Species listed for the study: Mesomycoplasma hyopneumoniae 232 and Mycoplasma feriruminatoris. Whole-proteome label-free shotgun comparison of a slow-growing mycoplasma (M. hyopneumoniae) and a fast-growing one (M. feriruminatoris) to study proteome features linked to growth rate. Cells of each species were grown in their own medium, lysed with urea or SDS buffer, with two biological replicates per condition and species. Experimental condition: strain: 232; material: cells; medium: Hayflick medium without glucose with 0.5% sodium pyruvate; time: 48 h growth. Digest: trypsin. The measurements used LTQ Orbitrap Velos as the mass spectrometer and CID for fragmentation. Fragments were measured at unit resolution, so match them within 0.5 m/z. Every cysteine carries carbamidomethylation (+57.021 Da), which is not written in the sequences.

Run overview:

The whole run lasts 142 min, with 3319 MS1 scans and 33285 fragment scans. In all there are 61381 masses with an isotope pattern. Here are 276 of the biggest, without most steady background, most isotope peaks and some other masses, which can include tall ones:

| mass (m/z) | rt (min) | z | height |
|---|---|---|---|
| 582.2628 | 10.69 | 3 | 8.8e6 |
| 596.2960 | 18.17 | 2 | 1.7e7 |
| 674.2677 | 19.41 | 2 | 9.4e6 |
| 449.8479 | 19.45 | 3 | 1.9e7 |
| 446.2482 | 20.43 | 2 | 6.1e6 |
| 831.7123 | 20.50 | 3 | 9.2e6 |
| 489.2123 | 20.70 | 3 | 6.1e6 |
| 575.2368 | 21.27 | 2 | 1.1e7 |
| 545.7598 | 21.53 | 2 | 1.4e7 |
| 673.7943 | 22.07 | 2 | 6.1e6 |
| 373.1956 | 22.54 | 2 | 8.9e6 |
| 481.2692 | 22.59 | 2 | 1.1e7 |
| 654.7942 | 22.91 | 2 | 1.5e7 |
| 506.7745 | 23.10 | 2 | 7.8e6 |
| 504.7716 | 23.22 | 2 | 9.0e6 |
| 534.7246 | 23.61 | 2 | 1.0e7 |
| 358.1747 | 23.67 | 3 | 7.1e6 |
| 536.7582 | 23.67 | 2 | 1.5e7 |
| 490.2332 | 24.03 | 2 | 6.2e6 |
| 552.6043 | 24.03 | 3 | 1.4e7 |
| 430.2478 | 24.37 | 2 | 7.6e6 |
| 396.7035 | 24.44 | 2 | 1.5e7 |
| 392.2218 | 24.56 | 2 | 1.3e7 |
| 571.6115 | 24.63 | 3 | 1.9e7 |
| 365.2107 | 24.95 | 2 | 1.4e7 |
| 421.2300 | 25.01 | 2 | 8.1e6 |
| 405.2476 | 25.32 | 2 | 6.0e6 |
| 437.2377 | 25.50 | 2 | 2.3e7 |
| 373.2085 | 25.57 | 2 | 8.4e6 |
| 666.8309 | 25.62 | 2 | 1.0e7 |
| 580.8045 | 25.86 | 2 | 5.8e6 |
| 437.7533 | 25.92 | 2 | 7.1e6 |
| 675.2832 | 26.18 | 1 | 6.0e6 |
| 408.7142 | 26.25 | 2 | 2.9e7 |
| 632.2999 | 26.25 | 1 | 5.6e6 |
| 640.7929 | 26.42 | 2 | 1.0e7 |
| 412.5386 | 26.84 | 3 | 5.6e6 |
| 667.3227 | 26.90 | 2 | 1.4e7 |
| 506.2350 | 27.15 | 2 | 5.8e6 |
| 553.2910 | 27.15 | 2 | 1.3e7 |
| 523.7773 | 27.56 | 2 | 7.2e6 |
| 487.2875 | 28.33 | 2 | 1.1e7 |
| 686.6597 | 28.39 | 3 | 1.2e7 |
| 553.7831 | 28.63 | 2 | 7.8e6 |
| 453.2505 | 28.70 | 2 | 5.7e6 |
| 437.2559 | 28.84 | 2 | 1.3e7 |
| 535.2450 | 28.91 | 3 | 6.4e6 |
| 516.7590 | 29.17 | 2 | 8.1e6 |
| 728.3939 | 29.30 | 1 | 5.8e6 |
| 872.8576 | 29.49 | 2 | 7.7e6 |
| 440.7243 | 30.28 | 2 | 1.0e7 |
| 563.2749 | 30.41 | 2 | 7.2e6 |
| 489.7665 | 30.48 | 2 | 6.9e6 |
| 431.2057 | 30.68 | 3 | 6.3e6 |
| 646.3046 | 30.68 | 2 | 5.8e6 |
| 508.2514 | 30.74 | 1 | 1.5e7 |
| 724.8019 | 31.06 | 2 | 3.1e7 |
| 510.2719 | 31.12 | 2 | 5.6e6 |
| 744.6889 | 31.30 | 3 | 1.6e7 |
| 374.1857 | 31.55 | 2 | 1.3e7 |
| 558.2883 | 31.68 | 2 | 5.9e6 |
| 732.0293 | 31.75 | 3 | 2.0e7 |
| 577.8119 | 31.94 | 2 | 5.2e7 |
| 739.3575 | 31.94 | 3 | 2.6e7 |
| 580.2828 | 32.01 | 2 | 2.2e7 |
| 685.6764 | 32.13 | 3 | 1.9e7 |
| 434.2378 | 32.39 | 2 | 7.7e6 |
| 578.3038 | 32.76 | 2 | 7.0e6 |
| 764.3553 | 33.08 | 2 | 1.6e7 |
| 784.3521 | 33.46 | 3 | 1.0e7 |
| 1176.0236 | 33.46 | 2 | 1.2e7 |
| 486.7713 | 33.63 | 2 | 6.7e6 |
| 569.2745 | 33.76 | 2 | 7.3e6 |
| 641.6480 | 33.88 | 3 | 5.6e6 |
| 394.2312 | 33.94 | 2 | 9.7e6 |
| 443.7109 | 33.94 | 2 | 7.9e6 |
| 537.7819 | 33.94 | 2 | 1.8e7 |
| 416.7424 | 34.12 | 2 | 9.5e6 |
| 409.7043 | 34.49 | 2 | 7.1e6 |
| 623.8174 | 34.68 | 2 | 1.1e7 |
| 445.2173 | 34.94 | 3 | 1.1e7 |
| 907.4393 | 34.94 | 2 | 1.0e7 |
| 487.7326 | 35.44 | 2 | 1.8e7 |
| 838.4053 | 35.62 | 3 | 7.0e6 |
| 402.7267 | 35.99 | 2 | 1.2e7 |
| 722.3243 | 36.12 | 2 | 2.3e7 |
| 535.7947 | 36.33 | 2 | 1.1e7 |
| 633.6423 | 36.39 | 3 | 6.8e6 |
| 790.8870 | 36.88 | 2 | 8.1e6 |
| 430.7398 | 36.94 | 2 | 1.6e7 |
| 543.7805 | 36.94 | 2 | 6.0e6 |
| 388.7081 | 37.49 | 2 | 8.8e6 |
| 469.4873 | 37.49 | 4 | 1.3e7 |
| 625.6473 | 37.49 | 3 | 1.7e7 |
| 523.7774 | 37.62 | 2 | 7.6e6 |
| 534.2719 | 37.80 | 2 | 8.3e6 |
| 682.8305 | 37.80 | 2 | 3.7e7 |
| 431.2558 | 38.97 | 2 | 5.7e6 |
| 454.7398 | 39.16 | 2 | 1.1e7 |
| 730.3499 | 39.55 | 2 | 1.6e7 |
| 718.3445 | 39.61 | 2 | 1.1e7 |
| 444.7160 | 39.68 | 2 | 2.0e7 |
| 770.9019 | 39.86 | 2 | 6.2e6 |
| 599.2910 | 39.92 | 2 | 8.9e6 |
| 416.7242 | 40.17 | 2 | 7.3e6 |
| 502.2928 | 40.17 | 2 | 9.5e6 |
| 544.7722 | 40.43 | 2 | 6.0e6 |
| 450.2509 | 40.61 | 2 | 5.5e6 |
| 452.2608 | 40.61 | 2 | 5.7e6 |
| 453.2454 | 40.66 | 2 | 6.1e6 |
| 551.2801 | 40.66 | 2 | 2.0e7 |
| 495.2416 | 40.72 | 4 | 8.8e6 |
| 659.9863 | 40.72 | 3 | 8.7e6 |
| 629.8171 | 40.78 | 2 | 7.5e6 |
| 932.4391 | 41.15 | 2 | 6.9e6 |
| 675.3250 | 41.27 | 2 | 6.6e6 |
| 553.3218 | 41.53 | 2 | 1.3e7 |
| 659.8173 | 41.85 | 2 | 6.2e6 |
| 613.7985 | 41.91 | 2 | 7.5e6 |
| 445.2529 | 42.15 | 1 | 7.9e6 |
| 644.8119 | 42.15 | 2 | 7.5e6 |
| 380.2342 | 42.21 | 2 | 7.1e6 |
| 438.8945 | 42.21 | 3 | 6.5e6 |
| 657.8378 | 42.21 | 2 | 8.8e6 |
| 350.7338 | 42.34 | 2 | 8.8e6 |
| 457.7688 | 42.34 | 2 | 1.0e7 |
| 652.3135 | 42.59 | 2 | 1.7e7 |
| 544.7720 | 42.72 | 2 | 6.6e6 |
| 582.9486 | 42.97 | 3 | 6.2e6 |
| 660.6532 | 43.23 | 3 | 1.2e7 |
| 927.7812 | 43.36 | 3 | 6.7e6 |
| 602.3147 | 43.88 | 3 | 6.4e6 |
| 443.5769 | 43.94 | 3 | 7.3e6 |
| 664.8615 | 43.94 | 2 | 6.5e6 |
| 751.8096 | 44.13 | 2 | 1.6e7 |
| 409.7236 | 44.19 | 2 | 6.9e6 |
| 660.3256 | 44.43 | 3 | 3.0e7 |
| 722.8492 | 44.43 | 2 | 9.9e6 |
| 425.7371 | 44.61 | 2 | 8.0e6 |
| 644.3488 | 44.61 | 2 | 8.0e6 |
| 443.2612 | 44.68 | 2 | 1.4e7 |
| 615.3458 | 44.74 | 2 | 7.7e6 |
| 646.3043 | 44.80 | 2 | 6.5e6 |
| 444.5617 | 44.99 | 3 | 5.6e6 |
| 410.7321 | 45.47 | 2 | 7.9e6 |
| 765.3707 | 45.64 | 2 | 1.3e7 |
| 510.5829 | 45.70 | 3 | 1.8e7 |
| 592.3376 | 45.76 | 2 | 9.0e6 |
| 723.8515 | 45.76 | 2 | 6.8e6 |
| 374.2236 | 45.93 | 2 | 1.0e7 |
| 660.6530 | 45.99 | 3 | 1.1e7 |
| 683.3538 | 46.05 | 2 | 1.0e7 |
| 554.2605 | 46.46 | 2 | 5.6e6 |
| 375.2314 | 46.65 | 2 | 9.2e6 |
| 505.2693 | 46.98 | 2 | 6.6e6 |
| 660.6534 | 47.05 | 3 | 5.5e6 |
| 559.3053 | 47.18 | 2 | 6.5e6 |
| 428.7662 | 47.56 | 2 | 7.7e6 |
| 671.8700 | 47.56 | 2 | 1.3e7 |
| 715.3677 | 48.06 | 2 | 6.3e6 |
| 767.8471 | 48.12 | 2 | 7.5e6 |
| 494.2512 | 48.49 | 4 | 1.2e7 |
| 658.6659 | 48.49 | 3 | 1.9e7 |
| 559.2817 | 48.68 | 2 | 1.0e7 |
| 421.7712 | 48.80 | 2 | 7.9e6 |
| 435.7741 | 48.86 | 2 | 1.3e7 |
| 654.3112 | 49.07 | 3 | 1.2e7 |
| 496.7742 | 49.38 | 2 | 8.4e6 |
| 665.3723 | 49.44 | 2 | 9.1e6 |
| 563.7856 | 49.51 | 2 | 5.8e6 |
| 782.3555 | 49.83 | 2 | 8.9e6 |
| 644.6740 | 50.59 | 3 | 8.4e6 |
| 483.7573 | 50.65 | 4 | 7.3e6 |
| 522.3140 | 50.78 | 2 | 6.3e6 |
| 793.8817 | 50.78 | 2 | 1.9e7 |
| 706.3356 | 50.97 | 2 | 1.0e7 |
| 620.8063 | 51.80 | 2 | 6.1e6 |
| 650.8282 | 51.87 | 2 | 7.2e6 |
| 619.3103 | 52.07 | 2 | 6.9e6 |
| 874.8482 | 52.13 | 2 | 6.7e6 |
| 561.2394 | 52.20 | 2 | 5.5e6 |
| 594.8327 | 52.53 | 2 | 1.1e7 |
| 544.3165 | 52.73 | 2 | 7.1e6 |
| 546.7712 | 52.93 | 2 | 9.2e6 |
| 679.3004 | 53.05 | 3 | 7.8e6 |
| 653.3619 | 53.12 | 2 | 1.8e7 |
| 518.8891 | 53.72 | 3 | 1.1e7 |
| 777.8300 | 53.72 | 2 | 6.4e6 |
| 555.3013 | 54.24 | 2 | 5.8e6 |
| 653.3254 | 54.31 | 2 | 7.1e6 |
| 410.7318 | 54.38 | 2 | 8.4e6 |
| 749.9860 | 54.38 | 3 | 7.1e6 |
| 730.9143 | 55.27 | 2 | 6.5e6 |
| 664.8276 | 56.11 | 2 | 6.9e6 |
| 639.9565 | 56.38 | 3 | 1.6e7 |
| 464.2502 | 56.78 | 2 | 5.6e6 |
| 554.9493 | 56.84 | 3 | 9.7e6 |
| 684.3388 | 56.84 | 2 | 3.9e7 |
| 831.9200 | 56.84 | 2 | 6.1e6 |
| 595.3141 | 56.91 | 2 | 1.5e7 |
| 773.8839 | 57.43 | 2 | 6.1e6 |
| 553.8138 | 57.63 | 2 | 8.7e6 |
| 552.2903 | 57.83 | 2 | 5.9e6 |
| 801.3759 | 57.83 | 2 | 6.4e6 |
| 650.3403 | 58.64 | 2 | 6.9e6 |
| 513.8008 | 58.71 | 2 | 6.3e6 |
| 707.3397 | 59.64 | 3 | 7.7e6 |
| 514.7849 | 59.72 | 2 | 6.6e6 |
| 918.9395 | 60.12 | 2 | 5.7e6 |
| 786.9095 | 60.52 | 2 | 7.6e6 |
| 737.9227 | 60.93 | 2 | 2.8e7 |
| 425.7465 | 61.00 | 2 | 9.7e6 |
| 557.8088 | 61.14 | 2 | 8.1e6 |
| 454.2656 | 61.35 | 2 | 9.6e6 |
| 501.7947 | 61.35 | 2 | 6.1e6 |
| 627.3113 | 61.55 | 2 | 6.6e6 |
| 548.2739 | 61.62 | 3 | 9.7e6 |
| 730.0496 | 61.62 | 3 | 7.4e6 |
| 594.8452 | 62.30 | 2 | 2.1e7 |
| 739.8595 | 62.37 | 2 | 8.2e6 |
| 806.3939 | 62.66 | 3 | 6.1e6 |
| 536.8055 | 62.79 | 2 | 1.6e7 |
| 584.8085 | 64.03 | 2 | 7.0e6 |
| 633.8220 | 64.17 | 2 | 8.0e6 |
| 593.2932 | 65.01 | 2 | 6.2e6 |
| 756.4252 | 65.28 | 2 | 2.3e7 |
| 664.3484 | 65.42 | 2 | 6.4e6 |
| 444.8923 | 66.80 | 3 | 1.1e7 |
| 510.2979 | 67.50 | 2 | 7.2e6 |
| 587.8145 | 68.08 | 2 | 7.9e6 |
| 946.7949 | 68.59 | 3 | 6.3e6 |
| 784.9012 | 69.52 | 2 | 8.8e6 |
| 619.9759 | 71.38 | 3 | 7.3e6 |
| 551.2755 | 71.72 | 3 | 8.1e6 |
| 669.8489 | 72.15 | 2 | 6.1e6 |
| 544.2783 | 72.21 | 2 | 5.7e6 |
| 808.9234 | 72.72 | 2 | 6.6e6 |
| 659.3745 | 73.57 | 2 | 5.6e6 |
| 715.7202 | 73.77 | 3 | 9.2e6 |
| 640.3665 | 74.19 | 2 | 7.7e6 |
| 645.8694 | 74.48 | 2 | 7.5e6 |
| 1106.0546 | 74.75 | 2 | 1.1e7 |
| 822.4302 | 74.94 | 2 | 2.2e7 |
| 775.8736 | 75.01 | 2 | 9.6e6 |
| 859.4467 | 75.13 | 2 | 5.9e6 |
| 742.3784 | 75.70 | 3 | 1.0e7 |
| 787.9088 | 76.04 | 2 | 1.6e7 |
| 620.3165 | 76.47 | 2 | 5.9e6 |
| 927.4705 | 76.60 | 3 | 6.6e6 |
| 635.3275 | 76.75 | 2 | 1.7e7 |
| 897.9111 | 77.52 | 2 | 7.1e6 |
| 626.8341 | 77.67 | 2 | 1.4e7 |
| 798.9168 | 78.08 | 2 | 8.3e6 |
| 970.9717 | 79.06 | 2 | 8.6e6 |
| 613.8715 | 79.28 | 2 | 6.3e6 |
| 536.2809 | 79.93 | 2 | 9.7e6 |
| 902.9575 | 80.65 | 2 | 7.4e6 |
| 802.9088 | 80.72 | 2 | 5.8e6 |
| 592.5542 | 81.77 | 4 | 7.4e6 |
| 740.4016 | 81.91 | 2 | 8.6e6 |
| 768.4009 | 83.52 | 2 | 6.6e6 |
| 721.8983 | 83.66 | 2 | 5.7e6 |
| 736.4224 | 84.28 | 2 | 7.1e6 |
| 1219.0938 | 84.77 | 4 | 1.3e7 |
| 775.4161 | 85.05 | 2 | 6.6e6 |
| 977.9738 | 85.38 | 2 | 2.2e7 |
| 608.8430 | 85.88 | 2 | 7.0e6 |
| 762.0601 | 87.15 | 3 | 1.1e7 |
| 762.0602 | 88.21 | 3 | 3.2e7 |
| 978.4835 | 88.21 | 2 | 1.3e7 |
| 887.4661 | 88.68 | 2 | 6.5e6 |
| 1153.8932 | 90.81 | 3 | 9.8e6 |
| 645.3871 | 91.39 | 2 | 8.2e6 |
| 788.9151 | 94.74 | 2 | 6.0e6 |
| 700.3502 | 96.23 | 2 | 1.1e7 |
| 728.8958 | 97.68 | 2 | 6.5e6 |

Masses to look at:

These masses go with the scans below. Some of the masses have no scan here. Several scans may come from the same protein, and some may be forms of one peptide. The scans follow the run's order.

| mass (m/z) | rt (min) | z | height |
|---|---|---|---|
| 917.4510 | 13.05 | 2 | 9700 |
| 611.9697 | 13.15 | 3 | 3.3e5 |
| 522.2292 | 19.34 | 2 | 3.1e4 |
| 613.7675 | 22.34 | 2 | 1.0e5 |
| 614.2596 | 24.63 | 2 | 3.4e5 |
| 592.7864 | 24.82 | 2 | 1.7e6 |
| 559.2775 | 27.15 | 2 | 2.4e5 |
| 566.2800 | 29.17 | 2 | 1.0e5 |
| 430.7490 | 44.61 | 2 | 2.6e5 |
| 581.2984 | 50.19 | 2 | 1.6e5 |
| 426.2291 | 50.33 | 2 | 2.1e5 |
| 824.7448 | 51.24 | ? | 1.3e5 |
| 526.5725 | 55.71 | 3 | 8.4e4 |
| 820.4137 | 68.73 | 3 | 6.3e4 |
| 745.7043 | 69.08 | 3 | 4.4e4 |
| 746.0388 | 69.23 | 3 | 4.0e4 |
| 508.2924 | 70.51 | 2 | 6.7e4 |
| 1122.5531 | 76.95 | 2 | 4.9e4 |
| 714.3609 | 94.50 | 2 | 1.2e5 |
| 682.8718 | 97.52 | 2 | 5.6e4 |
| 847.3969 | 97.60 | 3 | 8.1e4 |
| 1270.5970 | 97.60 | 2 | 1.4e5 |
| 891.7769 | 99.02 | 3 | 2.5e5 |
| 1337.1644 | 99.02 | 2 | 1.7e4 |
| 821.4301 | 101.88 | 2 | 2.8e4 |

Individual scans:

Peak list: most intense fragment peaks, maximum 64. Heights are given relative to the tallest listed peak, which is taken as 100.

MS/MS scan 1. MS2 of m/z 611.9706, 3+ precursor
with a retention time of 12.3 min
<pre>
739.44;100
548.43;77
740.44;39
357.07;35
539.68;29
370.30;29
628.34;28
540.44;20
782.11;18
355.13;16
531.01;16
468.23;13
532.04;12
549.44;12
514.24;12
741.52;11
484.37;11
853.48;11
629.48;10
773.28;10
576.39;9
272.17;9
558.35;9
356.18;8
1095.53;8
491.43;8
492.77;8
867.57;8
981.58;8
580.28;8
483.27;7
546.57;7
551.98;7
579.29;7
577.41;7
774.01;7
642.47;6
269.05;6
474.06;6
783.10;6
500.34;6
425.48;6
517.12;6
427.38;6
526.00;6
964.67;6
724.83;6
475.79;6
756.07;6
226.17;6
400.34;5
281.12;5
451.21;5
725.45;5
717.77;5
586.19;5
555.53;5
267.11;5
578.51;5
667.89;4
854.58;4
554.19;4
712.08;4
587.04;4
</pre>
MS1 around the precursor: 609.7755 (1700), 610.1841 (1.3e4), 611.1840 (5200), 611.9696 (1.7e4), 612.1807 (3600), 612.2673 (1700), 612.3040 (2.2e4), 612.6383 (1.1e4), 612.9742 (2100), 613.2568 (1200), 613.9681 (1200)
Possible identities: {"KQENQPQNQPQNQPR": "99%"}
What each peak is: y2 = 272.17; y6^2+ = 370.30; y3 = 400.34; b7^2+ = 427.38; b4-NH3 = 483.27; b8^2+ = 484.37; y8^2+ = 491.43; b4 = 500.34; y4 = 514.24; b9^2+ = 548.43; y9^2+ = 555.53; b5 = 628.34; b5 M+1 = 629.48; y5 = 642.47; y11^2+ = 667.89; b12^2+ = 717.77; y12^2+ = 724.83; b6 = 725.45; y6 = 739.44; y6 M+1 = 740.44; b13^2+ = 782.11; b7 or y14^2+ = 853.48; y7 = 867.57; y8 = 981.58; b9 = 1095.53

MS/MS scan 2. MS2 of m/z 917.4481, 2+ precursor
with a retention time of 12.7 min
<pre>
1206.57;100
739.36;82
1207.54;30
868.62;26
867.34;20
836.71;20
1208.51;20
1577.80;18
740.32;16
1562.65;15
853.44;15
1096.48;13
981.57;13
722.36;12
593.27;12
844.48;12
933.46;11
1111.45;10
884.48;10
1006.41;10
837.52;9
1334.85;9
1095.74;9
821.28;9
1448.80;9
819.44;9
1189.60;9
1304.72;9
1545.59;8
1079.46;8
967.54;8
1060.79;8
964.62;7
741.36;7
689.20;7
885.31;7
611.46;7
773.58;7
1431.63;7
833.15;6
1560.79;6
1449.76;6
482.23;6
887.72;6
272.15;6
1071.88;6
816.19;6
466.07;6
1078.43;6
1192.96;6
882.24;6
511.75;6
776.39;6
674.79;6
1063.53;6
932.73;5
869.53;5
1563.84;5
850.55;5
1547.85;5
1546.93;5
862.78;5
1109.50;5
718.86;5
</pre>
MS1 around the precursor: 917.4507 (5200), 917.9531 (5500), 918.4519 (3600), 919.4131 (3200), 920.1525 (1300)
Same neutral mass as scan 1, in a different charge state and at about the same time. Shared peaks include scan 1's b9, y2, y6, y7 and y8.
Possible identities: {"KQENQPQNQPQNQPR": "99%"}
What each peak is: y2 = 272.15; b4-H2O = 482.23; b5-NH3 = 611.46; y6-NH3 = 722.36; y6 = 739.36; y6 M+1 = 740.32; y14-H2O^2+ = 844.48; y7-NH3 = 850.55; b7 = 853.44; y7 = 867.34; y8-NH3 = 964.62; b8 = 967.54; y8 = 981.57; b9-NH3 = 1078.43; b9 = 1095.74; y9 = 1109.50; y10-NH3 = 1189.60; y10 = 1206.57; y10 M+1 = 1207.54; y11 = 1334.85; y12-NH3 = 1431.63; y12 = 1448.80; y12 M+1 = 1449.76; y13-NH3 = 1560.79; b13 = 1562.65; b13 M+1 = 1563.84; y13 = 1577.80

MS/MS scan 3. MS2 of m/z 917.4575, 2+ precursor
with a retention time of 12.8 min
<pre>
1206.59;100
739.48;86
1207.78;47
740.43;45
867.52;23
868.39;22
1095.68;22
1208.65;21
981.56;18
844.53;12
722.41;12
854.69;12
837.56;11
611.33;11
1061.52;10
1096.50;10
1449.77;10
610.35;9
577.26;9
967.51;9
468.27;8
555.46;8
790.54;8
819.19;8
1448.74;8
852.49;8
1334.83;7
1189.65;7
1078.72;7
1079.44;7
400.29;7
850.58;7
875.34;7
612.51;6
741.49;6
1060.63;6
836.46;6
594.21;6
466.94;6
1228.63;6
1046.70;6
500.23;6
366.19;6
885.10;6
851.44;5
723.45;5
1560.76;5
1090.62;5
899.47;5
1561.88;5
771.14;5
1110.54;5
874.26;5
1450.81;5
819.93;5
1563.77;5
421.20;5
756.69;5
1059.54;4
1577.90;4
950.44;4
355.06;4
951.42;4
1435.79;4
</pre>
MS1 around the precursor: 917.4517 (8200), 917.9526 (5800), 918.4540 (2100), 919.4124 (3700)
The same neutral mass as scan 1, at another charge and at about the same time. The peaks in common include scan 1's b4, b9, y3, y6, y7, y8 and y9^2+.
Possible identities: {"KQENQPQNQPQNQPR": "90%"}
What each peak is: y3 = 400.29; b4 = 500.23; y9^2+ = 555.46; b5-H2O = 610.35; b5-NH3 = 611.33; y6-NH3 = 722.41; y6-NH3 M+1 = 723.45; y6 = 739.48; y6 M+1 = 740.43; b7-NH3 = 836.46; y14-H2O^2+ = 844.53; y7-NH3 = 850.58; y7 = 867.52; b8-NH3 = 950.44; b8 = 967.51; y8 = 981.56; b9 = 1095.68; b9 M+1 = 1096.50; y10-NH3 = 1189.65; y10 = 1206.59; y10 M+1 = 1207.78; y11 = 1334.83; y12 = 1448.74; y13-NH3 = 1560.76; y13-NH3 M+1 = 1561.88; y13 = 1577.90

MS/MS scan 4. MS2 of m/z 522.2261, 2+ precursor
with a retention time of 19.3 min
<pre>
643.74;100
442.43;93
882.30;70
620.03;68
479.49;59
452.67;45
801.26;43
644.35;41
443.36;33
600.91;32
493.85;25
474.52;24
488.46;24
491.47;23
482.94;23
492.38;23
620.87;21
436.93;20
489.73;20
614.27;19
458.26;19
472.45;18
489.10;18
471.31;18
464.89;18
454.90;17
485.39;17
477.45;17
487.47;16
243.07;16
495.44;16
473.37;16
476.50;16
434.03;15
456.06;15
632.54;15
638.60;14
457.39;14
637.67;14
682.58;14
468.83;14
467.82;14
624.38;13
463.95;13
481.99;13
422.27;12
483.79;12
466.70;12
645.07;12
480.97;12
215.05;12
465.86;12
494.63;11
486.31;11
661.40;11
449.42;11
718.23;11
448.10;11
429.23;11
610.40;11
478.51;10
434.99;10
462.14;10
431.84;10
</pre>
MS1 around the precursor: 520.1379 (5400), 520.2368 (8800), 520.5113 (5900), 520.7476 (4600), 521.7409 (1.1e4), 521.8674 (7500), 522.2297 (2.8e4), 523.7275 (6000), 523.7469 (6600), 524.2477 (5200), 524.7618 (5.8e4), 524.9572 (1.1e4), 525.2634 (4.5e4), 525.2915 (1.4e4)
Possible identities: none found

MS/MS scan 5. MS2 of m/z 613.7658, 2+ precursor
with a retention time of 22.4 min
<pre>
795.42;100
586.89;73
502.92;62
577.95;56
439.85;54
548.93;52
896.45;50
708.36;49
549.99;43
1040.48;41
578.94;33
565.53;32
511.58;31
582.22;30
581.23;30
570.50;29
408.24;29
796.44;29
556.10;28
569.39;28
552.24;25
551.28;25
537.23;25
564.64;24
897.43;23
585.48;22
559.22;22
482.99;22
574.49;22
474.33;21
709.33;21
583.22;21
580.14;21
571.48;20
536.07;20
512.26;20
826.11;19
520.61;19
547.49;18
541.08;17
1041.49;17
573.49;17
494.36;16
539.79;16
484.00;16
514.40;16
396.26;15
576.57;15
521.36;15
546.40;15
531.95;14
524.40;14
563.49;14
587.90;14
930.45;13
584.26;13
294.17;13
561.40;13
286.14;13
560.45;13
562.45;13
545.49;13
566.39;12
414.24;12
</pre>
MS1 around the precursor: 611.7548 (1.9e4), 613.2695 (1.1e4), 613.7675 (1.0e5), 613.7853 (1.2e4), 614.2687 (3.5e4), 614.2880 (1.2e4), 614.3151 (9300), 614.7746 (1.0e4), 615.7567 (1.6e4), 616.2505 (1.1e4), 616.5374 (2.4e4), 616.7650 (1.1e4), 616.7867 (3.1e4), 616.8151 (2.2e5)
Possible identities: {"GEGSTSNGENFK": "99%"}
What each peak is: y2 = 294.17; y3 = 408.24; b5-H2O = 414.24; y4 = 537.23; y11^2+ = 585.48; y6 = 708.36; y6 M+1 = 709.33; y7 = 795.42; y7 M+1 = 796.44; y8 = 896.45; y8 M+1 = 897.43; y10 = 1040.48; y10 M+1 = 1041.49

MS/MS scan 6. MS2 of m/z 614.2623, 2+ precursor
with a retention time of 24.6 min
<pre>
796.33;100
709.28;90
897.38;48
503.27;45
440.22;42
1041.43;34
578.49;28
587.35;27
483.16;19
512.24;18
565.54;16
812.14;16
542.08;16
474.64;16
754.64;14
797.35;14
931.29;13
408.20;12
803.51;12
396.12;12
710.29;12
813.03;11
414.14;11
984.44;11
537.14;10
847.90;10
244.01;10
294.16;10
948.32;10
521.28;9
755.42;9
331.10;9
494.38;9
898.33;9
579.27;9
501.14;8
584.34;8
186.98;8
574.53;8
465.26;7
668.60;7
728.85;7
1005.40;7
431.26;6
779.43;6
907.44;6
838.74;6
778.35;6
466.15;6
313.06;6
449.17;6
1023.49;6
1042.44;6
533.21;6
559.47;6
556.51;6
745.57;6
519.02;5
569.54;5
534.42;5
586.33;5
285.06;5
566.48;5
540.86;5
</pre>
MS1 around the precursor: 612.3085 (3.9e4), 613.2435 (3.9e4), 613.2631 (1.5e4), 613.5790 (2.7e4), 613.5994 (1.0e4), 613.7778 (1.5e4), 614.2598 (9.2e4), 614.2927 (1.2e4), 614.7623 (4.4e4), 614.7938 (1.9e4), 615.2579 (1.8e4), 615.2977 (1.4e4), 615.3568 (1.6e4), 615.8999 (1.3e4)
Compared with scan 5, the neutral mass is about 0.99 Da heavier. Recurring here: scan 5's y2, y3 and y4.
Possible identities: {"GEGSTSN(+0.98)GENFK": "95%"}
What each peak is: b2 = 186.98; b3 = 244.01; y2 = 294.16; b4-H2O = 313.06; b4 = 331.10; y3 = 408.20; b5-H2O = 414.14; y8-H2O^2+ = 440.22; y8^2+ = 449.17; b6-H2O = 501.14; y10-H2O^2+ = 512.24; y10^2+ = 521.28; y4 = 537.14; y6 = 709.28; y6 M+1 = 710.29; y7-H2O = 778.35; y7 = 796.33; y7 M+1 = 797.35; y8 = 897.38; y8 M+1 = 898.33; y9 = 984.44; y10-H2O = 1023.49; y10 = 1041.43; y10 M+1 = 1042.44

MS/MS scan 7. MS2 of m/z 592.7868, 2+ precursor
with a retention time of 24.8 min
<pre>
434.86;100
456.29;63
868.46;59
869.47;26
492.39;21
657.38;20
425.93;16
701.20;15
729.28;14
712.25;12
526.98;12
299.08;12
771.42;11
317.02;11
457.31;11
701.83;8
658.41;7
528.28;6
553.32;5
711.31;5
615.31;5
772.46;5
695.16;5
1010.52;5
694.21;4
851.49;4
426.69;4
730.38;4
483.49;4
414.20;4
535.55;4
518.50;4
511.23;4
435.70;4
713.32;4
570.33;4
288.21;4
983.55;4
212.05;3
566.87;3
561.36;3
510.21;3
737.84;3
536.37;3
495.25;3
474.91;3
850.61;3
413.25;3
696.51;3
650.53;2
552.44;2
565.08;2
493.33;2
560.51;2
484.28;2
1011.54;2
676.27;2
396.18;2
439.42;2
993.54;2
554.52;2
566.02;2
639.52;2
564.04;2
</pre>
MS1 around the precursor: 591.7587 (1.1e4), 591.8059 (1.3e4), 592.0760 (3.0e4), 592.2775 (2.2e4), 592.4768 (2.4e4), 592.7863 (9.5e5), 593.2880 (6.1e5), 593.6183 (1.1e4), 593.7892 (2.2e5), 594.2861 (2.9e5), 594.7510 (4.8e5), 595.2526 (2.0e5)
Possible identities: {"GGSDPNSNPALR": "99%"}
What each peak is: y2 = 288.21; b4-H2O = 299.08; b4 = 317.02; b5-H2O = 396.18; b5 = 414.20; y8-H2O^2+ = 425.93; y8^2+ = 434.86; y4 = 456.29; y4 M+1 = 457.31; y9^2+ = 492.39; b6-H2O = 510.21; b6-NH3 = 511.23; y10-H2O^2+ = 526.98; b6 = 528.28; y5-NH3 = 553.32; y5 = 570.33; b7 = 615.31; y6 = 657.38; y6 M+1 = 658.41; a8 = 701.20; b8-H2O = 711.31; b8-NH3 = 712.25; b8-NH3 M+1 = 713.32; b8 = 729.28; b8 M+1 = 730.38; y7 = 771.42; y7 M+1 = 772.46; y8-NH3 = 851.49; y8 = 868.46; y8 M+1 = 869.47; y9 = 983.55; b11 = 1010.52; b11 M+1 = 1011.54

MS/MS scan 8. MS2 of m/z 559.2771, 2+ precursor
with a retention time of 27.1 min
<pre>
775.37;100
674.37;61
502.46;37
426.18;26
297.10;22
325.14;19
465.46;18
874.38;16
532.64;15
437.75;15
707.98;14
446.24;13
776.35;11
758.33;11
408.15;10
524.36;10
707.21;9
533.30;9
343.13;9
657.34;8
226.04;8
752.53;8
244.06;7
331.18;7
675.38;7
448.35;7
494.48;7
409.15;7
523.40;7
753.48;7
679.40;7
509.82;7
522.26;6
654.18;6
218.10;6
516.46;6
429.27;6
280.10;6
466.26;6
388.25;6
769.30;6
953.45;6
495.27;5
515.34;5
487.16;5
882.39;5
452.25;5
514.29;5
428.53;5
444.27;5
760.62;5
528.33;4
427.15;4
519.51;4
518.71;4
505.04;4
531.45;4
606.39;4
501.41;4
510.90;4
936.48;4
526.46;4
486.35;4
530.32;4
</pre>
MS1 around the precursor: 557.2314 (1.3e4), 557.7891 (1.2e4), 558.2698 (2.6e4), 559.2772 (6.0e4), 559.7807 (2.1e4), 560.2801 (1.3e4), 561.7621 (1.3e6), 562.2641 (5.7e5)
Possible identities: {"ENVTNNDLAK": "98%"}
What each peak is: y2 = 218.10; b2-H2O = 226.04; b2 = 244.06; b3-H2O = 325.14; y3 = 331.18; b3 = 343.13; b4-H2O = 426.18; y8^2+ = 437.75; b4 = 444.27; y4 = 446.24; b6-H2O = 654.18; y6-NH3 = 657.34; y6 = 674.37; y6 M+1 = 675.38; y7-NH3 = 758.33; b7-H2O = 769.30; y7 = 775.37; y7 M+1 = 776.35; y8 = 874.38; b8-H2O = 882.39; b9-H2O = 953.45

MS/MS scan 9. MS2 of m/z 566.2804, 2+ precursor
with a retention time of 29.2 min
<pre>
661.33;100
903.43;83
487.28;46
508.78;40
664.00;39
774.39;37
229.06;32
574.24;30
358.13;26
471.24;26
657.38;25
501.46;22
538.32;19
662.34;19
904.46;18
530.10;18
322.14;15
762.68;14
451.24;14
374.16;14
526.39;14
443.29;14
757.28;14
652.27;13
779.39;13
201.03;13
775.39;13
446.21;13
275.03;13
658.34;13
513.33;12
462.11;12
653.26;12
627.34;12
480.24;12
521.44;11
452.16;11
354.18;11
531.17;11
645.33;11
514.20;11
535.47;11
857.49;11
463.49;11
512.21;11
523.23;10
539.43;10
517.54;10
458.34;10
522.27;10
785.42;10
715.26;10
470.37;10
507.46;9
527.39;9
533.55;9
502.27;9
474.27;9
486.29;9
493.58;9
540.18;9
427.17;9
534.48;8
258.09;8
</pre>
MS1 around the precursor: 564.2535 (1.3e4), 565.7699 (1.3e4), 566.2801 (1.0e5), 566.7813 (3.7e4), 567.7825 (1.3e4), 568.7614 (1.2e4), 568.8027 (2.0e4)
Possible identities: {"VEELSSPDQK": "99%"}
What each peak is: a2 = 201.03; b2 = 229.06; y2-NH3 = 258.09; y2 = 275.03; b3 = 358.13; a4 or y8-H2O^2+ = 443.29; b4 = 471.24; y4 = 487.28; y5 = 574.24; b6-H2O = 627.34; b6 = 645.33; y6 = 661.33; y6 M+1 = 662.34; y7 = 774.39; y7 M+1 = 775.39; y8 = 903.43; y8 M+1 = 904.46

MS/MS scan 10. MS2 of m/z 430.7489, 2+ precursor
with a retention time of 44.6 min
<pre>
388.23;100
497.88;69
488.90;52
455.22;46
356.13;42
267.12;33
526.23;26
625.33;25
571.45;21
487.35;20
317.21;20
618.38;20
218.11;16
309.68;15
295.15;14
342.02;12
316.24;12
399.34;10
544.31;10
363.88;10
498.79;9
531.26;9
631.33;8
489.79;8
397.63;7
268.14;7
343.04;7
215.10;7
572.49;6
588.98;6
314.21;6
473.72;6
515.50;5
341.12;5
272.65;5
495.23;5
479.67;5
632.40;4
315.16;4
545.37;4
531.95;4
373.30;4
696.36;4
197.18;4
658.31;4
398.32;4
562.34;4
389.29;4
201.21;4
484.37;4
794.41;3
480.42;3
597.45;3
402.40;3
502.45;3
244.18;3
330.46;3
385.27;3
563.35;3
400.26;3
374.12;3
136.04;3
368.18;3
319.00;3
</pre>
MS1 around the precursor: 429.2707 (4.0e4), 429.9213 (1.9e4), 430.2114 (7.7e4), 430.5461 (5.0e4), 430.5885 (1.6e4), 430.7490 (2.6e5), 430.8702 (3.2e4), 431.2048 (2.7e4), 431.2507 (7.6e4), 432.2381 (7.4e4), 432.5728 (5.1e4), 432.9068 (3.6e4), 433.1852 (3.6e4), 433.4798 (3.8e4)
Possible identities: {"EIMVAVAK": "85%", "other": "15%"}
What each peak is: y2-NH3 = 201.21; a2 = 215.10; y2 = 218.11; y5^2+ = 244.18; y6^2+ = 309.68; y3 = 317.21; b3-H2O = 356.13; y4 = 388.23; y4 M+1 = 389.29; b4-H2O = 455.22; y5 = 487.35; b5-H2O = 526.23; b5 = 544.31; b5 M+1 = 545.37; y6 = 618.38; b6-H2O = 625.33; b7-H2O = 696.36

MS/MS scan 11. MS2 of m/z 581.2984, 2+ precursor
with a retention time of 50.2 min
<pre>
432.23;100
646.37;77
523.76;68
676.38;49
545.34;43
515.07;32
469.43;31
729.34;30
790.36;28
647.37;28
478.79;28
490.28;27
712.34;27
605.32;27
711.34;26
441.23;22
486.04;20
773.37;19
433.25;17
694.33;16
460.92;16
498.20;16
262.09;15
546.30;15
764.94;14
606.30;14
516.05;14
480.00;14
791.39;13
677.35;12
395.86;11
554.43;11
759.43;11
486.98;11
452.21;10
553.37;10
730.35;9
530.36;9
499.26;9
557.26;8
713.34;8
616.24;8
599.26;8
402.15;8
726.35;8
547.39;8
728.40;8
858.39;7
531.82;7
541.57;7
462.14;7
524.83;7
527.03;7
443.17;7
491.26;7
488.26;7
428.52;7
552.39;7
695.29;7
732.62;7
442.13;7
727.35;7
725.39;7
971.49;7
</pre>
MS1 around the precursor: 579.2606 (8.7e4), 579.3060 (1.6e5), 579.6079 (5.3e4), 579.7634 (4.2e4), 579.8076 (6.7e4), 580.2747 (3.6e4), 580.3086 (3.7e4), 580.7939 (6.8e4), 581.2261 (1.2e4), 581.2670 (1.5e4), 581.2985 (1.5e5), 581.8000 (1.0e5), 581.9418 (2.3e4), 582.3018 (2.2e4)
Possible identities: {"DGDNLTLPSTK as its M+1 isotope": "99%"}
What each peak is: b4 = 402.15; y4 = 432.23; y4 M+1 = 433.25; b5-NH3 = 498.20; b5 = 515.07; b5 M+1 = 516.05; y10^2+ = 523.76; y5 = 545.34; y5 M+1 = 546.30; b6-NH3 = 599.26; b6 = 616.24; y6 = 646.37; y6 M+1 = 647.37; b7-H2O = 711.34; b7-NH3 = 712.34; b7-NH3 M+1 = 713.34; b7 = 729.34; b7 M+1 = 730.35; y7 = 759.43; y9-NH3 = 971.49

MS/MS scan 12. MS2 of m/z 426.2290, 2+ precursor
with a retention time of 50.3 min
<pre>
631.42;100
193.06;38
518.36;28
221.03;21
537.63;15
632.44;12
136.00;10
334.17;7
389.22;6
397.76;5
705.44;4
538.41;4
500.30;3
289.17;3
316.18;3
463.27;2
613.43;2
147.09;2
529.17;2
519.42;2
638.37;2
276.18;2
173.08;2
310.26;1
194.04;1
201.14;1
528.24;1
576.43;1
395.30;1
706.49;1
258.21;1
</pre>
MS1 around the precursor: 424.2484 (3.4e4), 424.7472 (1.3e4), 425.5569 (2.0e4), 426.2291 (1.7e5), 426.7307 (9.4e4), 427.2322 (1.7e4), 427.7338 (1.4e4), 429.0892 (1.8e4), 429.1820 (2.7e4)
Possible identities: {"GYLEIEK": "99%"}
What each peak is: imm. Y = 136.00; a2 = 193.06; b2 = 221.03; y2 = 276.18; b3 = 334.17; y3 = 389.22; y6^2+ = 397.76; b4 = 463.27; y4-H2O = 500.30; y4 = 518.36; y4 M+1 = 519.42; y5 = 631.42; y5 M+1 = 632.44; b6 = 705.44; b6 M+1 = 706.49

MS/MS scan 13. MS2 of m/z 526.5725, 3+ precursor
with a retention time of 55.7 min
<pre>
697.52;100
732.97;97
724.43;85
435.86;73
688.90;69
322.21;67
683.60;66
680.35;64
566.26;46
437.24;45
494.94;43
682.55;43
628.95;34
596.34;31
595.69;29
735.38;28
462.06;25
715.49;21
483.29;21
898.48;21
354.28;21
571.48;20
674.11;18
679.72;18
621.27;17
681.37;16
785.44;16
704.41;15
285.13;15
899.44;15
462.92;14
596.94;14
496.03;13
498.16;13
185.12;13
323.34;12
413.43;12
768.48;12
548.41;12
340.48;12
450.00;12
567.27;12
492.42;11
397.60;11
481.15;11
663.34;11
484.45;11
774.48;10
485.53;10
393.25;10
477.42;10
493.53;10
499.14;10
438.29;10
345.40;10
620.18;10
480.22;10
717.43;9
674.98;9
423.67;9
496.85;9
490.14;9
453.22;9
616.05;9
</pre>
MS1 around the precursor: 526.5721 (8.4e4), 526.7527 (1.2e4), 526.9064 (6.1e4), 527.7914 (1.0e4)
Possible identities: {"IAYHSYYNEDFR": "99%"}
What each peak is: b2 = 185.12; y2 = 322.21; y3 = 437.24; y3 M+1 = 438.29; b7^2+ = 450.00; y4 = 566.26; y4 M+1 = 567.27; b9^2+ = 571.48; y9^2+ = 616.05; b10^2+ = 628.95; y5-NH3 = 663.34; y5 = 680.35; y5 M+1 = 681.37; y10^2+ = 697.52; y11^2+ = 732.97; b6 = 735.38; b7 = 898.48; b7 M+1 = 899.44

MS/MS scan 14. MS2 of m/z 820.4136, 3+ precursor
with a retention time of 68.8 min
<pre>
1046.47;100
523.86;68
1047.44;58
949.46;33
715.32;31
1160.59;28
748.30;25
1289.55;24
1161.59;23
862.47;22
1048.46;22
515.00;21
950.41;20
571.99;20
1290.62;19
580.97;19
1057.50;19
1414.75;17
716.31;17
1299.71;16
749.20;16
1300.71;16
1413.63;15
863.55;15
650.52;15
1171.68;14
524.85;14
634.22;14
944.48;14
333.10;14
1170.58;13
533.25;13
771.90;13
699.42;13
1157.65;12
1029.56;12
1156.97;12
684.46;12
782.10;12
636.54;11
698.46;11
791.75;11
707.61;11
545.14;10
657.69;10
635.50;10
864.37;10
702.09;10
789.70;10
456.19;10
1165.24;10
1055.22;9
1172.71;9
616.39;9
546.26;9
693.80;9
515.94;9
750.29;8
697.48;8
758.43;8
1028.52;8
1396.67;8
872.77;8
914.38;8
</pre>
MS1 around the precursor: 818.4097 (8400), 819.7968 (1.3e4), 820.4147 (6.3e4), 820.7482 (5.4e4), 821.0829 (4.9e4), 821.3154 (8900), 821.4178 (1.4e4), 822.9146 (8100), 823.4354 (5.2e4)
Possible identities: {"SKDTIAVDNLIENPSNNTSLGEK": "99%"}
What each peak is: y3 = 333.10; y10^2+ = 523.86; y5 = 533.25; y11^2+ = 580.97; b6 or y6-H2O = 616.39; y6 = 634.22; b12^2+ = 650.52; y13^2+ = 702.09; b13^2+ = 707.61; b7 = 715.32; b7 M+1 = 716.31; y7 = 748.30; y14^2+ = 758.43; y8 = 862.47; y8 M+1 = 863.55; b9 = 944.48; y9 = 949.46; y9 M+1 = 950.41; y10 = 1046.47; y10 M+1 = 1047.44; b10 = 1057.50; b22^2+ = 1156.97; y11 = 1160.59; y11 M+1 = 1161.59; b11 = 1170.58; y12 = 1289.55; y12 M+1 = 1290.62; b12 = 1299.71; b12 M+1 = 1300.71; b13 = 1413.63

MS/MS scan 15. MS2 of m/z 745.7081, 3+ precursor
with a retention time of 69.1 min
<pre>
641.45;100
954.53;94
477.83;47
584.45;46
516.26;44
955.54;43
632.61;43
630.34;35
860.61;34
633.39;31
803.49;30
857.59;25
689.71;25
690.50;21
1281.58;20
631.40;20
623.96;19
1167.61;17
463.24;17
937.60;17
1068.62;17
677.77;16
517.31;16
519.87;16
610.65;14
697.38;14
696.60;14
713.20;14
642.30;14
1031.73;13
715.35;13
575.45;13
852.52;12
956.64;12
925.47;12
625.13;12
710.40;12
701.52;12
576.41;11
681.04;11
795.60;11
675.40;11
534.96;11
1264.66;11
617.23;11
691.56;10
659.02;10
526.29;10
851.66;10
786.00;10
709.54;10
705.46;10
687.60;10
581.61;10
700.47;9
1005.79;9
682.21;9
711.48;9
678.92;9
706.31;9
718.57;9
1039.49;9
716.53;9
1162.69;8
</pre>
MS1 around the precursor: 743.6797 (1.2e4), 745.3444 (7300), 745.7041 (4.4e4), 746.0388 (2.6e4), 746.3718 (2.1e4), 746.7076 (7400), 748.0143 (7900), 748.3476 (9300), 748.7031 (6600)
Possible identities: {"KPFNHEGDLENPLNNPMLR": "90%"}
What each peak is: b8^2+ = 463.24; y8^2+ = 477.83; y4 = 516.26; y4 M+1 = 517.31; b9^2+ = 519.87; y9^2+ = 534.96; b10-H2O^2+ = 575.45; b10^2+ = 584.45; y5 = 630.34; b11^2+ = 641.45; b14^2+ = 803.49; y7 = 857.59; b15^2+ = 860.61; b8 = 925.47; y8 = 954.53; y8 M+1 = 955.54; y17^2+ = 1005.79; y9 = 1068.62; b10 = 1167.61; b11 = 1281.58

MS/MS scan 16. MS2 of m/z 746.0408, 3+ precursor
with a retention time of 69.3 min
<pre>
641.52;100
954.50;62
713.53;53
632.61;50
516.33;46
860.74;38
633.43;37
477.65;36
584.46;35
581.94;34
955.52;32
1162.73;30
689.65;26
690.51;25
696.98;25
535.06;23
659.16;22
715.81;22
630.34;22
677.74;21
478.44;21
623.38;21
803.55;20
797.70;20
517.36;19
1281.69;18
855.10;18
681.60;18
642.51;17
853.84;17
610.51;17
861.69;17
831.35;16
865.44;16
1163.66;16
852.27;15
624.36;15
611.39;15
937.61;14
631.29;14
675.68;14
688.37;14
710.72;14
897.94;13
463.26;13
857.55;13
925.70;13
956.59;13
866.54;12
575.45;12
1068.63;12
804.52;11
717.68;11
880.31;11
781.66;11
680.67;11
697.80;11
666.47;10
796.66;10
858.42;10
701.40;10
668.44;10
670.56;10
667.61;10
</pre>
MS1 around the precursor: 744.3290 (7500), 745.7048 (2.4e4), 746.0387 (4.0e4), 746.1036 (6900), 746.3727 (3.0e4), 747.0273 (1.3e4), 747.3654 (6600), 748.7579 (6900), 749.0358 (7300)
Possible identities: {"KPFNHEGDLENPLNNPMLR as its M+1 isotope": "90%"}
What each peak is: b8^2+ = 463.26; y4 = 516.33; y4 M+1 = 517.36; y9^2+ = 535.06; b10-H2O^2+ = 575.45; b10^2+ = 584.46; y5 = 630.34; b11^2+ = 641.52; y12^2+ = 713.53; b14^2+ = 803.55; y7 = 857.55; b15^2+ = 860.74; y8 = 954.50; y8 M+1 = 955.52; y9 = 1068.63; b11 = 1281.69

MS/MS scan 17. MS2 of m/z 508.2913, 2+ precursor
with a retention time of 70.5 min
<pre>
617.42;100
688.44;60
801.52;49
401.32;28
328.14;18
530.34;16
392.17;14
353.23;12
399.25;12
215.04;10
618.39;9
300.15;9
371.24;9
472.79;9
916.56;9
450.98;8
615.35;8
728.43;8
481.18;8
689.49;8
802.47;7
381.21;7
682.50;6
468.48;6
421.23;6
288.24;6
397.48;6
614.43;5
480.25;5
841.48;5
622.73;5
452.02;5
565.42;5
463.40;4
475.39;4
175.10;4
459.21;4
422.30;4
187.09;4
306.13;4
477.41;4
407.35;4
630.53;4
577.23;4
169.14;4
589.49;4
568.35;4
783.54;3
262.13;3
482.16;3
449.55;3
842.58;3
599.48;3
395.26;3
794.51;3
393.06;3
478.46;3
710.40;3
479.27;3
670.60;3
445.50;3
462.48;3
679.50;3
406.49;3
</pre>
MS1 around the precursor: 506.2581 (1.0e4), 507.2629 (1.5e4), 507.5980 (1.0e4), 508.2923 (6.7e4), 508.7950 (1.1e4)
Possible identities: {"VDLASEIIR": "99%"}
What each peak is: y1 = 175.10; a2 = 187.09; b2 = 215.04; y2 = 288.24; a3 = 300.15; b3 = 328.14; a4 = 371.24; b4-H2O = 381.21; b4 = 399.25; y3 = 401.32; y4 = 530.34; y5-H2O = 599.48; b6 = 615.35; y5 = 617.42; y5 M+1 = 618.39; y6 = 688.44; y6 M+1 = 689.49; b7-H2O = 710.40; b7 = 728.43; y7-H2O = 783.54; y7 = 801.52; y7 M+1 = 802.47; b8 = 841.48; b8 M+1 = 842.58; y8 = 916.56

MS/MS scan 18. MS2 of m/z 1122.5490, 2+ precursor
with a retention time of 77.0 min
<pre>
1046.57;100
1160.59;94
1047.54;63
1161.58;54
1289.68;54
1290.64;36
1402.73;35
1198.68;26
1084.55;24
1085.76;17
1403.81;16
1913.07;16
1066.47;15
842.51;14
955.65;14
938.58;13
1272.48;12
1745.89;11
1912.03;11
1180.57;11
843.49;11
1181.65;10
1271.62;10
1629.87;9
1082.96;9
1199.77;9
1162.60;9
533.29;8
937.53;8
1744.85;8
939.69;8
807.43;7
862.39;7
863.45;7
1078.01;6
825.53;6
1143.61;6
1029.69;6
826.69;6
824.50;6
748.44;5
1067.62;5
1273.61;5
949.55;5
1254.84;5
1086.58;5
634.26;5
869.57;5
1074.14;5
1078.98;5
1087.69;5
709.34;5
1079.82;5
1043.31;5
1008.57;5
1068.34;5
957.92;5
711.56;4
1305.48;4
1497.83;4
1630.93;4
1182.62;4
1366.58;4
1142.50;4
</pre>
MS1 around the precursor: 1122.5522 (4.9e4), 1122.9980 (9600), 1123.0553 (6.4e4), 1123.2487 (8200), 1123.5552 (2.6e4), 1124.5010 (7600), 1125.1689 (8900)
Compared with scan 14, this peptide measures about 215.14 Da lighter. The peaks in common include scan 14's y5, y6, y7, y8, y9, y10, y11 and y12. Shifted by that mass: that scan's b10 to 842.51 (b8 here), b11 to 955.65 (b9 here), b12 to 1084.55 (b10 here), b13 to 1198.68 (b11 here).
Possible identities: {"DTIAVDNLIENPSNNTSLGEK": "99%"}
What each peak is: y5 = 533.29; y6 = 634.26; y7 = 748.44; b8-H2O = 824.50; b8-NH3 = 825.53; b8 = 842.51; y8 = 862.39; b9-H2O = 937.53; b9-NH3 = 938.58; b9-NH3 M+1 = 939.69; y9 = 949.55; b9 = 955.65; y10-NH3 = 1029.69; y10 = 1046.57; y10 M+1 = 1047.54; b10-H2O = 1066.47; b10 = 1084.55; y11-NH3 = 1143.61; y11 = 1160.59; y11 M+1 = 1161.58; b11-H2O = 1180.57; b11 = 1198.68; b11 M+1 = 1199.77; y12-H2O = 1271.62; y12 = 1289.68; y12 M+1 = 1290.64; y13 = 1402.73; y13 M+1 = 1403.81; y14-H2O = 1497.83; y15 = 1629.87; y15 M+1 = 1630.93; y16 = 1744.85; b18 = 1912.03; b18 M+1 = 1913.07

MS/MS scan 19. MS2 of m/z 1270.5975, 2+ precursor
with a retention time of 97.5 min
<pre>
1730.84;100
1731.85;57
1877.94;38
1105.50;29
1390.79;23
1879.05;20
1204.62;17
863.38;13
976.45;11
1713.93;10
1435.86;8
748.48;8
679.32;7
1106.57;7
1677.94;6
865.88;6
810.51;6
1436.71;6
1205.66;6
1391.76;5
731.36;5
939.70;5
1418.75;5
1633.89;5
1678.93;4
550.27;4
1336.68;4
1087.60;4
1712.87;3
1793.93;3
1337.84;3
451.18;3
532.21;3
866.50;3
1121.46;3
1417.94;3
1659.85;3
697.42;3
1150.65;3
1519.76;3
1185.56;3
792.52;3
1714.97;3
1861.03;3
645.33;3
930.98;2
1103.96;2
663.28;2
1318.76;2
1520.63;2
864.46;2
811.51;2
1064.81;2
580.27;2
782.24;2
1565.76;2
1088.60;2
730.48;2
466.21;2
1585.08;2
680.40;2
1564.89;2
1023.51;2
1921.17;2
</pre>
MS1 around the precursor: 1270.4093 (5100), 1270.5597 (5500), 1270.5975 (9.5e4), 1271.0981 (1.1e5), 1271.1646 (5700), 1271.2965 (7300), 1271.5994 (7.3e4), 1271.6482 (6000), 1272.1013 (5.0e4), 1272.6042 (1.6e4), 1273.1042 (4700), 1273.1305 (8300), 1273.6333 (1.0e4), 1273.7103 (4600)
Possible identities: {"AVEISYFPNEWVELDQENTEK": "99%"}
What each peak is: b6-H2O = 645.33; b6 = 663.28; y6-NH3 = 731.36; y6 = 748.48; b7-H2O = 792.52; b7 = 810.51; b7 M+1 = 811.51; y7 = 863.38; y7 M+1 = 864.46; y15^2+ = 939.70; y8 = 976.45; y9-H2O = 1087.60; y9 = 1105.50; y9 M+1 = 1106.57; b10 = 1150.65; y19^2+ = 1185.56; y10 = 1204.62; y10 M+1 = 1205.66; b11-H2O = 1318.76; b11 = 1336.68; b11 M+1 = 1337.84; y11 = 1390.79; y11 M+1 = 1391.76; b12-H2O = 1417.94; b12-NH3 = 1418.75; b12 = 1435.86; b12 M+1 = 1436.71; y12 = 1519.76; y12 M+1 = 1520.63; b13 = 1564.89; b13 M+1 = 1565.76; y13 = 1633.89; b14-H2O = 1659.85; b14 = 1677.94; b14 M+1 = 1678.93; y14-H2O = 1712.87; y14-NH3 = 1713.93; y14-NH3 M+1 = 1714.97; y14 = 1730.84; y14 M+1 = 1731.85; y15-NH3 = 1861.03; y15 = 1877.94; y15 M+1 = 1879.05

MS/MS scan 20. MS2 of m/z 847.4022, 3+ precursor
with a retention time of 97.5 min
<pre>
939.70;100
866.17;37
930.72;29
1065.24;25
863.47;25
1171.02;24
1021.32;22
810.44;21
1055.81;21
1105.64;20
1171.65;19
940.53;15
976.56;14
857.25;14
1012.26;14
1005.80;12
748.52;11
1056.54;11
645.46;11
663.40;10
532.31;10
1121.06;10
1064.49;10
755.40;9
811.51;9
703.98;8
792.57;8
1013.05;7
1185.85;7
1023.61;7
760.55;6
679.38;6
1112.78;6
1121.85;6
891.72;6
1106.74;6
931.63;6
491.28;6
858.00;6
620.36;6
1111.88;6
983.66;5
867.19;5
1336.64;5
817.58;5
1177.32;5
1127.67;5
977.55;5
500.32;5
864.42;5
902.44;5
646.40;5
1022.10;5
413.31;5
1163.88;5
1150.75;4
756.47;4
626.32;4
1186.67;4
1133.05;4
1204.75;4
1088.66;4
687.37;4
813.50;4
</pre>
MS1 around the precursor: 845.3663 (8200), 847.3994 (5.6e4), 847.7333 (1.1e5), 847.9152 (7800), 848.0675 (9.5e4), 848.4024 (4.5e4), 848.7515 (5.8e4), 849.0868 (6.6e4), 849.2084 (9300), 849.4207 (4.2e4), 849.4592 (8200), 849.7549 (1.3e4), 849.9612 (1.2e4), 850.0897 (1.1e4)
The same neutral mass as scan 19, at another charge and at about the same time. Shared peaks include that scan's b11, y6, y7, y8, y9, y10, y15^2+ and y19^2+.
Possible identities: {"AVEISYFPNEWVELDQENTEK": "99%"}
What each peak is: b4 = 413.31; y4 = 491.28; b5 = 500.32; y5 = 620.36; b6-H2O = 645.46; b6-H2O M+1 = 646.40; b6 = 663.40; y6 = 748.52; y12^2+ = 760.55; b7-H2O = 792.57; b7 = 810.44; b7 M+1 = 811.51; y13^2+ = 817.58; y7 = 863.47; y7 M+1 = 864.42; y14^2+ = 866.17; y15-H2O^2+ = 930.72; y15^2+ = 939.70; y8 = 976.56; y8 M+1 = 977.55; y16-H2O^2+ = 1012.26; y16^2+ = 1021.32; y17^2+ = 1064.49; y9 = 1105.64; y9 M+1 = 1106.74; y18^2+ = 1121.06; b10 = 1150.75; y19^2+ = 1185.85; y10 = 1204.75; b11 = 1336.64

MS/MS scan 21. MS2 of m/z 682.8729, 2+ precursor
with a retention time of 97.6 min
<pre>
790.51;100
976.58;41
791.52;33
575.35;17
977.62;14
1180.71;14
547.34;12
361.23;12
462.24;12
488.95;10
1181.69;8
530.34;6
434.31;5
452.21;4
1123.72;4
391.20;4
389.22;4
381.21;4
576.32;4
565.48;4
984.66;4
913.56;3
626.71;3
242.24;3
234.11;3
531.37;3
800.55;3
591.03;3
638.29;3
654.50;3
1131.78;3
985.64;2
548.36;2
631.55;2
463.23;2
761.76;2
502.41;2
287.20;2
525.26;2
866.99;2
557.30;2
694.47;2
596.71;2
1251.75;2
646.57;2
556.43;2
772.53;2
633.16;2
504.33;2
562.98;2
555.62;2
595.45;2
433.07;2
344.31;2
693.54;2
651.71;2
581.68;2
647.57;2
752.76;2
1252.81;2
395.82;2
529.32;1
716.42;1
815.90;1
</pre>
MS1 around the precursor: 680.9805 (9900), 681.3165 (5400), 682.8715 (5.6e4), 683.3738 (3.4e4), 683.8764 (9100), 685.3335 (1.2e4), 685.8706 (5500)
Possible identities: {"IAGFWPQLAFSK": "99%"}
What each peak is: y2 = 234.11; b3 = 242.24; a4 = 361.23; y3 = 381.21; b4 = 389.22; y4-H2O = 434.31; y4 = 452.21; y8^2+ = 488.95; a5 or y5-H2O = 547.34; y5 = 565.48; b5 = 575.35; b5 M+1 = 576.32; y10^2+ = 591.03; b6-H2O = 654.50; y7 = 790.51; y7 M+1 = 791.52; b7 = 800.55; b8 = 913.56; y8 = 976.58; y8 M+1 = 977.62; b9 = 984.66; b9 M+1 = 985.64; y9 = 1123.72; b10 = 1131.78; y10 = 1180.71; y10 M+1 = 1181.69

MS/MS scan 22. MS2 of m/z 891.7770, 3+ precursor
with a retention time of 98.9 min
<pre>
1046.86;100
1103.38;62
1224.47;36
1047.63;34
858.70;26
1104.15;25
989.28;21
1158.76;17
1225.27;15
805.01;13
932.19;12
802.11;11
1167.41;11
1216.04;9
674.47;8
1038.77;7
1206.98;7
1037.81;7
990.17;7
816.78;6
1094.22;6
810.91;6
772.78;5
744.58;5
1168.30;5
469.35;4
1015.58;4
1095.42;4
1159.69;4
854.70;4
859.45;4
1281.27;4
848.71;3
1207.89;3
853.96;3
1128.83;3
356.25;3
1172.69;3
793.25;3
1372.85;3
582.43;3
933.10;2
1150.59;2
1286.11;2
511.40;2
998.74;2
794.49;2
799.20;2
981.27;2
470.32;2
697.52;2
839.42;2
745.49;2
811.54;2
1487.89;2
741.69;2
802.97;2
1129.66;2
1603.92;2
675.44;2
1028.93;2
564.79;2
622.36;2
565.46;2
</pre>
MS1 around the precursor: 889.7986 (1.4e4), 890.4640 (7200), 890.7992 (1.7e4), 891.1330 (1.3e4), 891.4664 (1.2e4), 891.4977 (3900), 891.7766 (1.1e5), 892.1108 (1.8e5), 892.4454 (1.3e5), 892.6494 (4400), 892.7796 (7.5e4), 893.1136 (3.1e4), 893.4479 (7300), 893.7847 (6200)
Possible identities: {"ILNQIDNFLDDEDIQNVYHNLK": "99%"}
What each peak is: y3-H2O = 356.25; b4 = 469.35; y4 = 511.40; b5 = 582.43; y5 = 674.47; y5 M+1 = 675.44; y12^2+ = 744.58; y13^2+ = 802.11; y14^2+ = 858.70; y15^2+ = 932.19; y16^2+ = 989.28; y8 = 1015.58; y17^2+ = 1046.86; y18-H2O^2+ = 1094.22; y18^2+ = 1103.38; b19^2+ = 1150.59; y19^2+ = 1167.41; y20^2+ = 1224.47; y11 = 1372.85

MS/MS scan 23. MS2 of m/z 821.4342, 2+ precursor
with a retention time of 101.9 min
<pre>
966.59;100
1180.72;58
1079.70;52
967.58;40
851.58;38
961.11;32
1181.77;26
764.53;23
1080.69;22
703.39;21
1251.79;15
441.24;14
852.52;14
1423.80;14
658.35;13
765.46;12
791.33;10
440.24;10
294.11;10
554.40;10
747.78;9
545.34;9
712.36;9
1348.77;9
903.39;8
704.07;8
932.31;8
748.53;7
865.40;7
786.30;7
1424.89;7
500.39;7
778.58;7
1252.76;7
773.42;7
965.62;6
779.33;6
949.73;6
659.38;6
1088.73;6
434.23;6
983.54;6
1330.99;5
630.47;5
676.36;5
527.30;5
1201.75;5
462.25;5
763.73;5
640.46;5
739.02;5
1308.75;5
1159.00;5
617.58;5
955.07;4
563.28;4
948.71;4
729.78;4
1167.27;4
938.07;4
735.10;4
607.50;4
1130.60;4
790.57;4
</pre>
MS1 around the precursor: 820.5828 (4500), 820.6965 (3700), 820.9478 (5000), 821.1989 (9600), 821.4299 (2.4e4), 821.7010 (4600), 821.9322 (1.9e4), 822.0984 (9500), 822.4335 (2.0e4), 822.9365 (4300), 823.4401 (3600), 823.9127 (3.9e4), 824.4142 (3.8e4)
Possible identities: {"FAN(+0.98)GATIDSPILFFK": "98%"}
What each peak is: y2 = 294.11; a5 = 434.23; y3 = 441.24; b5 = 462.25; b6-H2O = 545.34; y4 = 554.40; b6 = 563.28; b7-H2O = 658.35; b7 = 676.36; y13-H2O^2+ = 703.39; y13^2+ = 712.36; y6 = 764.53; y6 M+1 = 765.46; b8-H2O = 773.42; b8 = 791.33; y7 = 851.58; y7 M+1 = 852.52; y8-H2O = 948.71; y8 = 966.59; y8 M+1 = 967.58; y9 = 1079.70; y9 M+1 = 1080.69; b11 = 1088.73; y10 = 1180.72; y10 M+1 = 1181.77; b12 = 1201.75; y11 = 1251.79; y11 M+1 = 1252.76; y12 = 1308.75; b13 = 1348.77; y13 = 1423.80; y13 M+1 = 1424.89

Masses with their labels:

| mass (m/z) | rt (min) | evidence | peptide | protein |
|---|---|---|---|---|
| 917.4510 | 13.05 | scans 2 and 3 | KQENQPQNQPQNQPR | mhp445 |
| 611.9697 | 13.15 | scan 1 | KQENQPQNQPQNQPR | mhp445 |
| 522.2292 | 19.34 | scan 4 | unassigned | - |
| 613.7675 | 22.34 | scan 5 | GEGSTSNGENFK | mhp472 (or a close relative) |
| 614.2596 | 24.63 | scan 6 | GEGSTSN(+0.98)GENFK | mhp472 (or a close relative) |
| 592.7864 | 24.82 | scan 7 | GGSDPNSNPALR | mhp472 (or a close relative) |
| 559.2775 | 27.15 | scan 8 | ENVTNNDLAK | mhp445 |
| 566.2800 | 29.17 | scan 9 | VEELSSPDQK | mhp445 |
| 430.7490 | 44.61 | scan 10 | EIMVAVAK | mhp472 (or a close relative) |
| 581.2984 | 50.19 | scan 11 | DGDNLTLPSTK as its M+1 isotope | mhp445 |
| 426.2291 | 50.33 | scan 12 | GYLEIEK | mhp472 (or a close relative) |
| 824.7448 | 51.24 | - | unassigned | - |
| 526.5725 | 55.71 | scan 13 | IAYHSYYNEDFR | mhp445 |
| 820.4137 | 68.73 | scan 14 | SKDTIAVDNLIENPSNNTSLGEK | mhp445 |
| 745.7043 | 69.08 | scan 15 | KPFNHEGDLENPLNNPMLR | mhp445 |
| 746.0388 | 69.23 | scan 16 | KPFNHEGDLENPLNNPMLR as its M+1 isotope | mhp445 |
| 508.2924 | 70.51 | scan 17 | VDLASEIIR | mhp445 |
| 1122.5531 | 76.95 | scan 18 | DTIAVDNLIENPSNNTSLGEK | mhp445 |
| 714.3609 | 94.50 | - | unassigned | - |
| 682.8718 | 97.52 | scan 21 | IAGFWPQLAFSK | mhp445 |
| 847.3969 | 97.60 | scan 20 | AVEISYFPNEWVELDQENTEK | mhp472 (or a close relative) |
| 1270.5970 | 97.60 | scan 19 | AVEISYFPNEWVELDQENTEK | mhp472 (or a close relative) |
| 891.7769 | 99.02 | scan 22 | ILNQIDNFLDDEDIQNVYHNLK | mhp472 (or a close relative) |
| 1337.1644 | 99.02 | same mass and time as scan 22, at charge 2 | ILNQIDNFLDDEDIQNVYHNLK | mhp472 (or a close relative) |
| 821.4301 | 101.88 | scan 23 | FAN(+0.98)GATIDSPILFFK | mhp445 |

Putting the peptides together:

- Scans 1, 2, 3, 8, 9, 11, 13, 14, 15, 16, 17, 18, 21 and 23: 11 peptides of Uncharacterized protein (mhp445, Q600L0, Mesomycoplasma hyopneumoniae). These scans cover residues 32-46, 48-58, 78-96, 116-138, 176-185, 241-262, 452-466, 503-514 and 587-595 of its 613 residues.
- Scans 5, 6, 7, 10, 12, 19, 20 and 22: 6 peptides of Probable transcriptional regulatory protein mhp472 (mhp472, Q9RGC3, Mesomycoplasma hyopneumoniae). These scans cover residues 31-50, 73-84, 139-145 and 198-240 of its 242 residues. Each could also come from a close relative.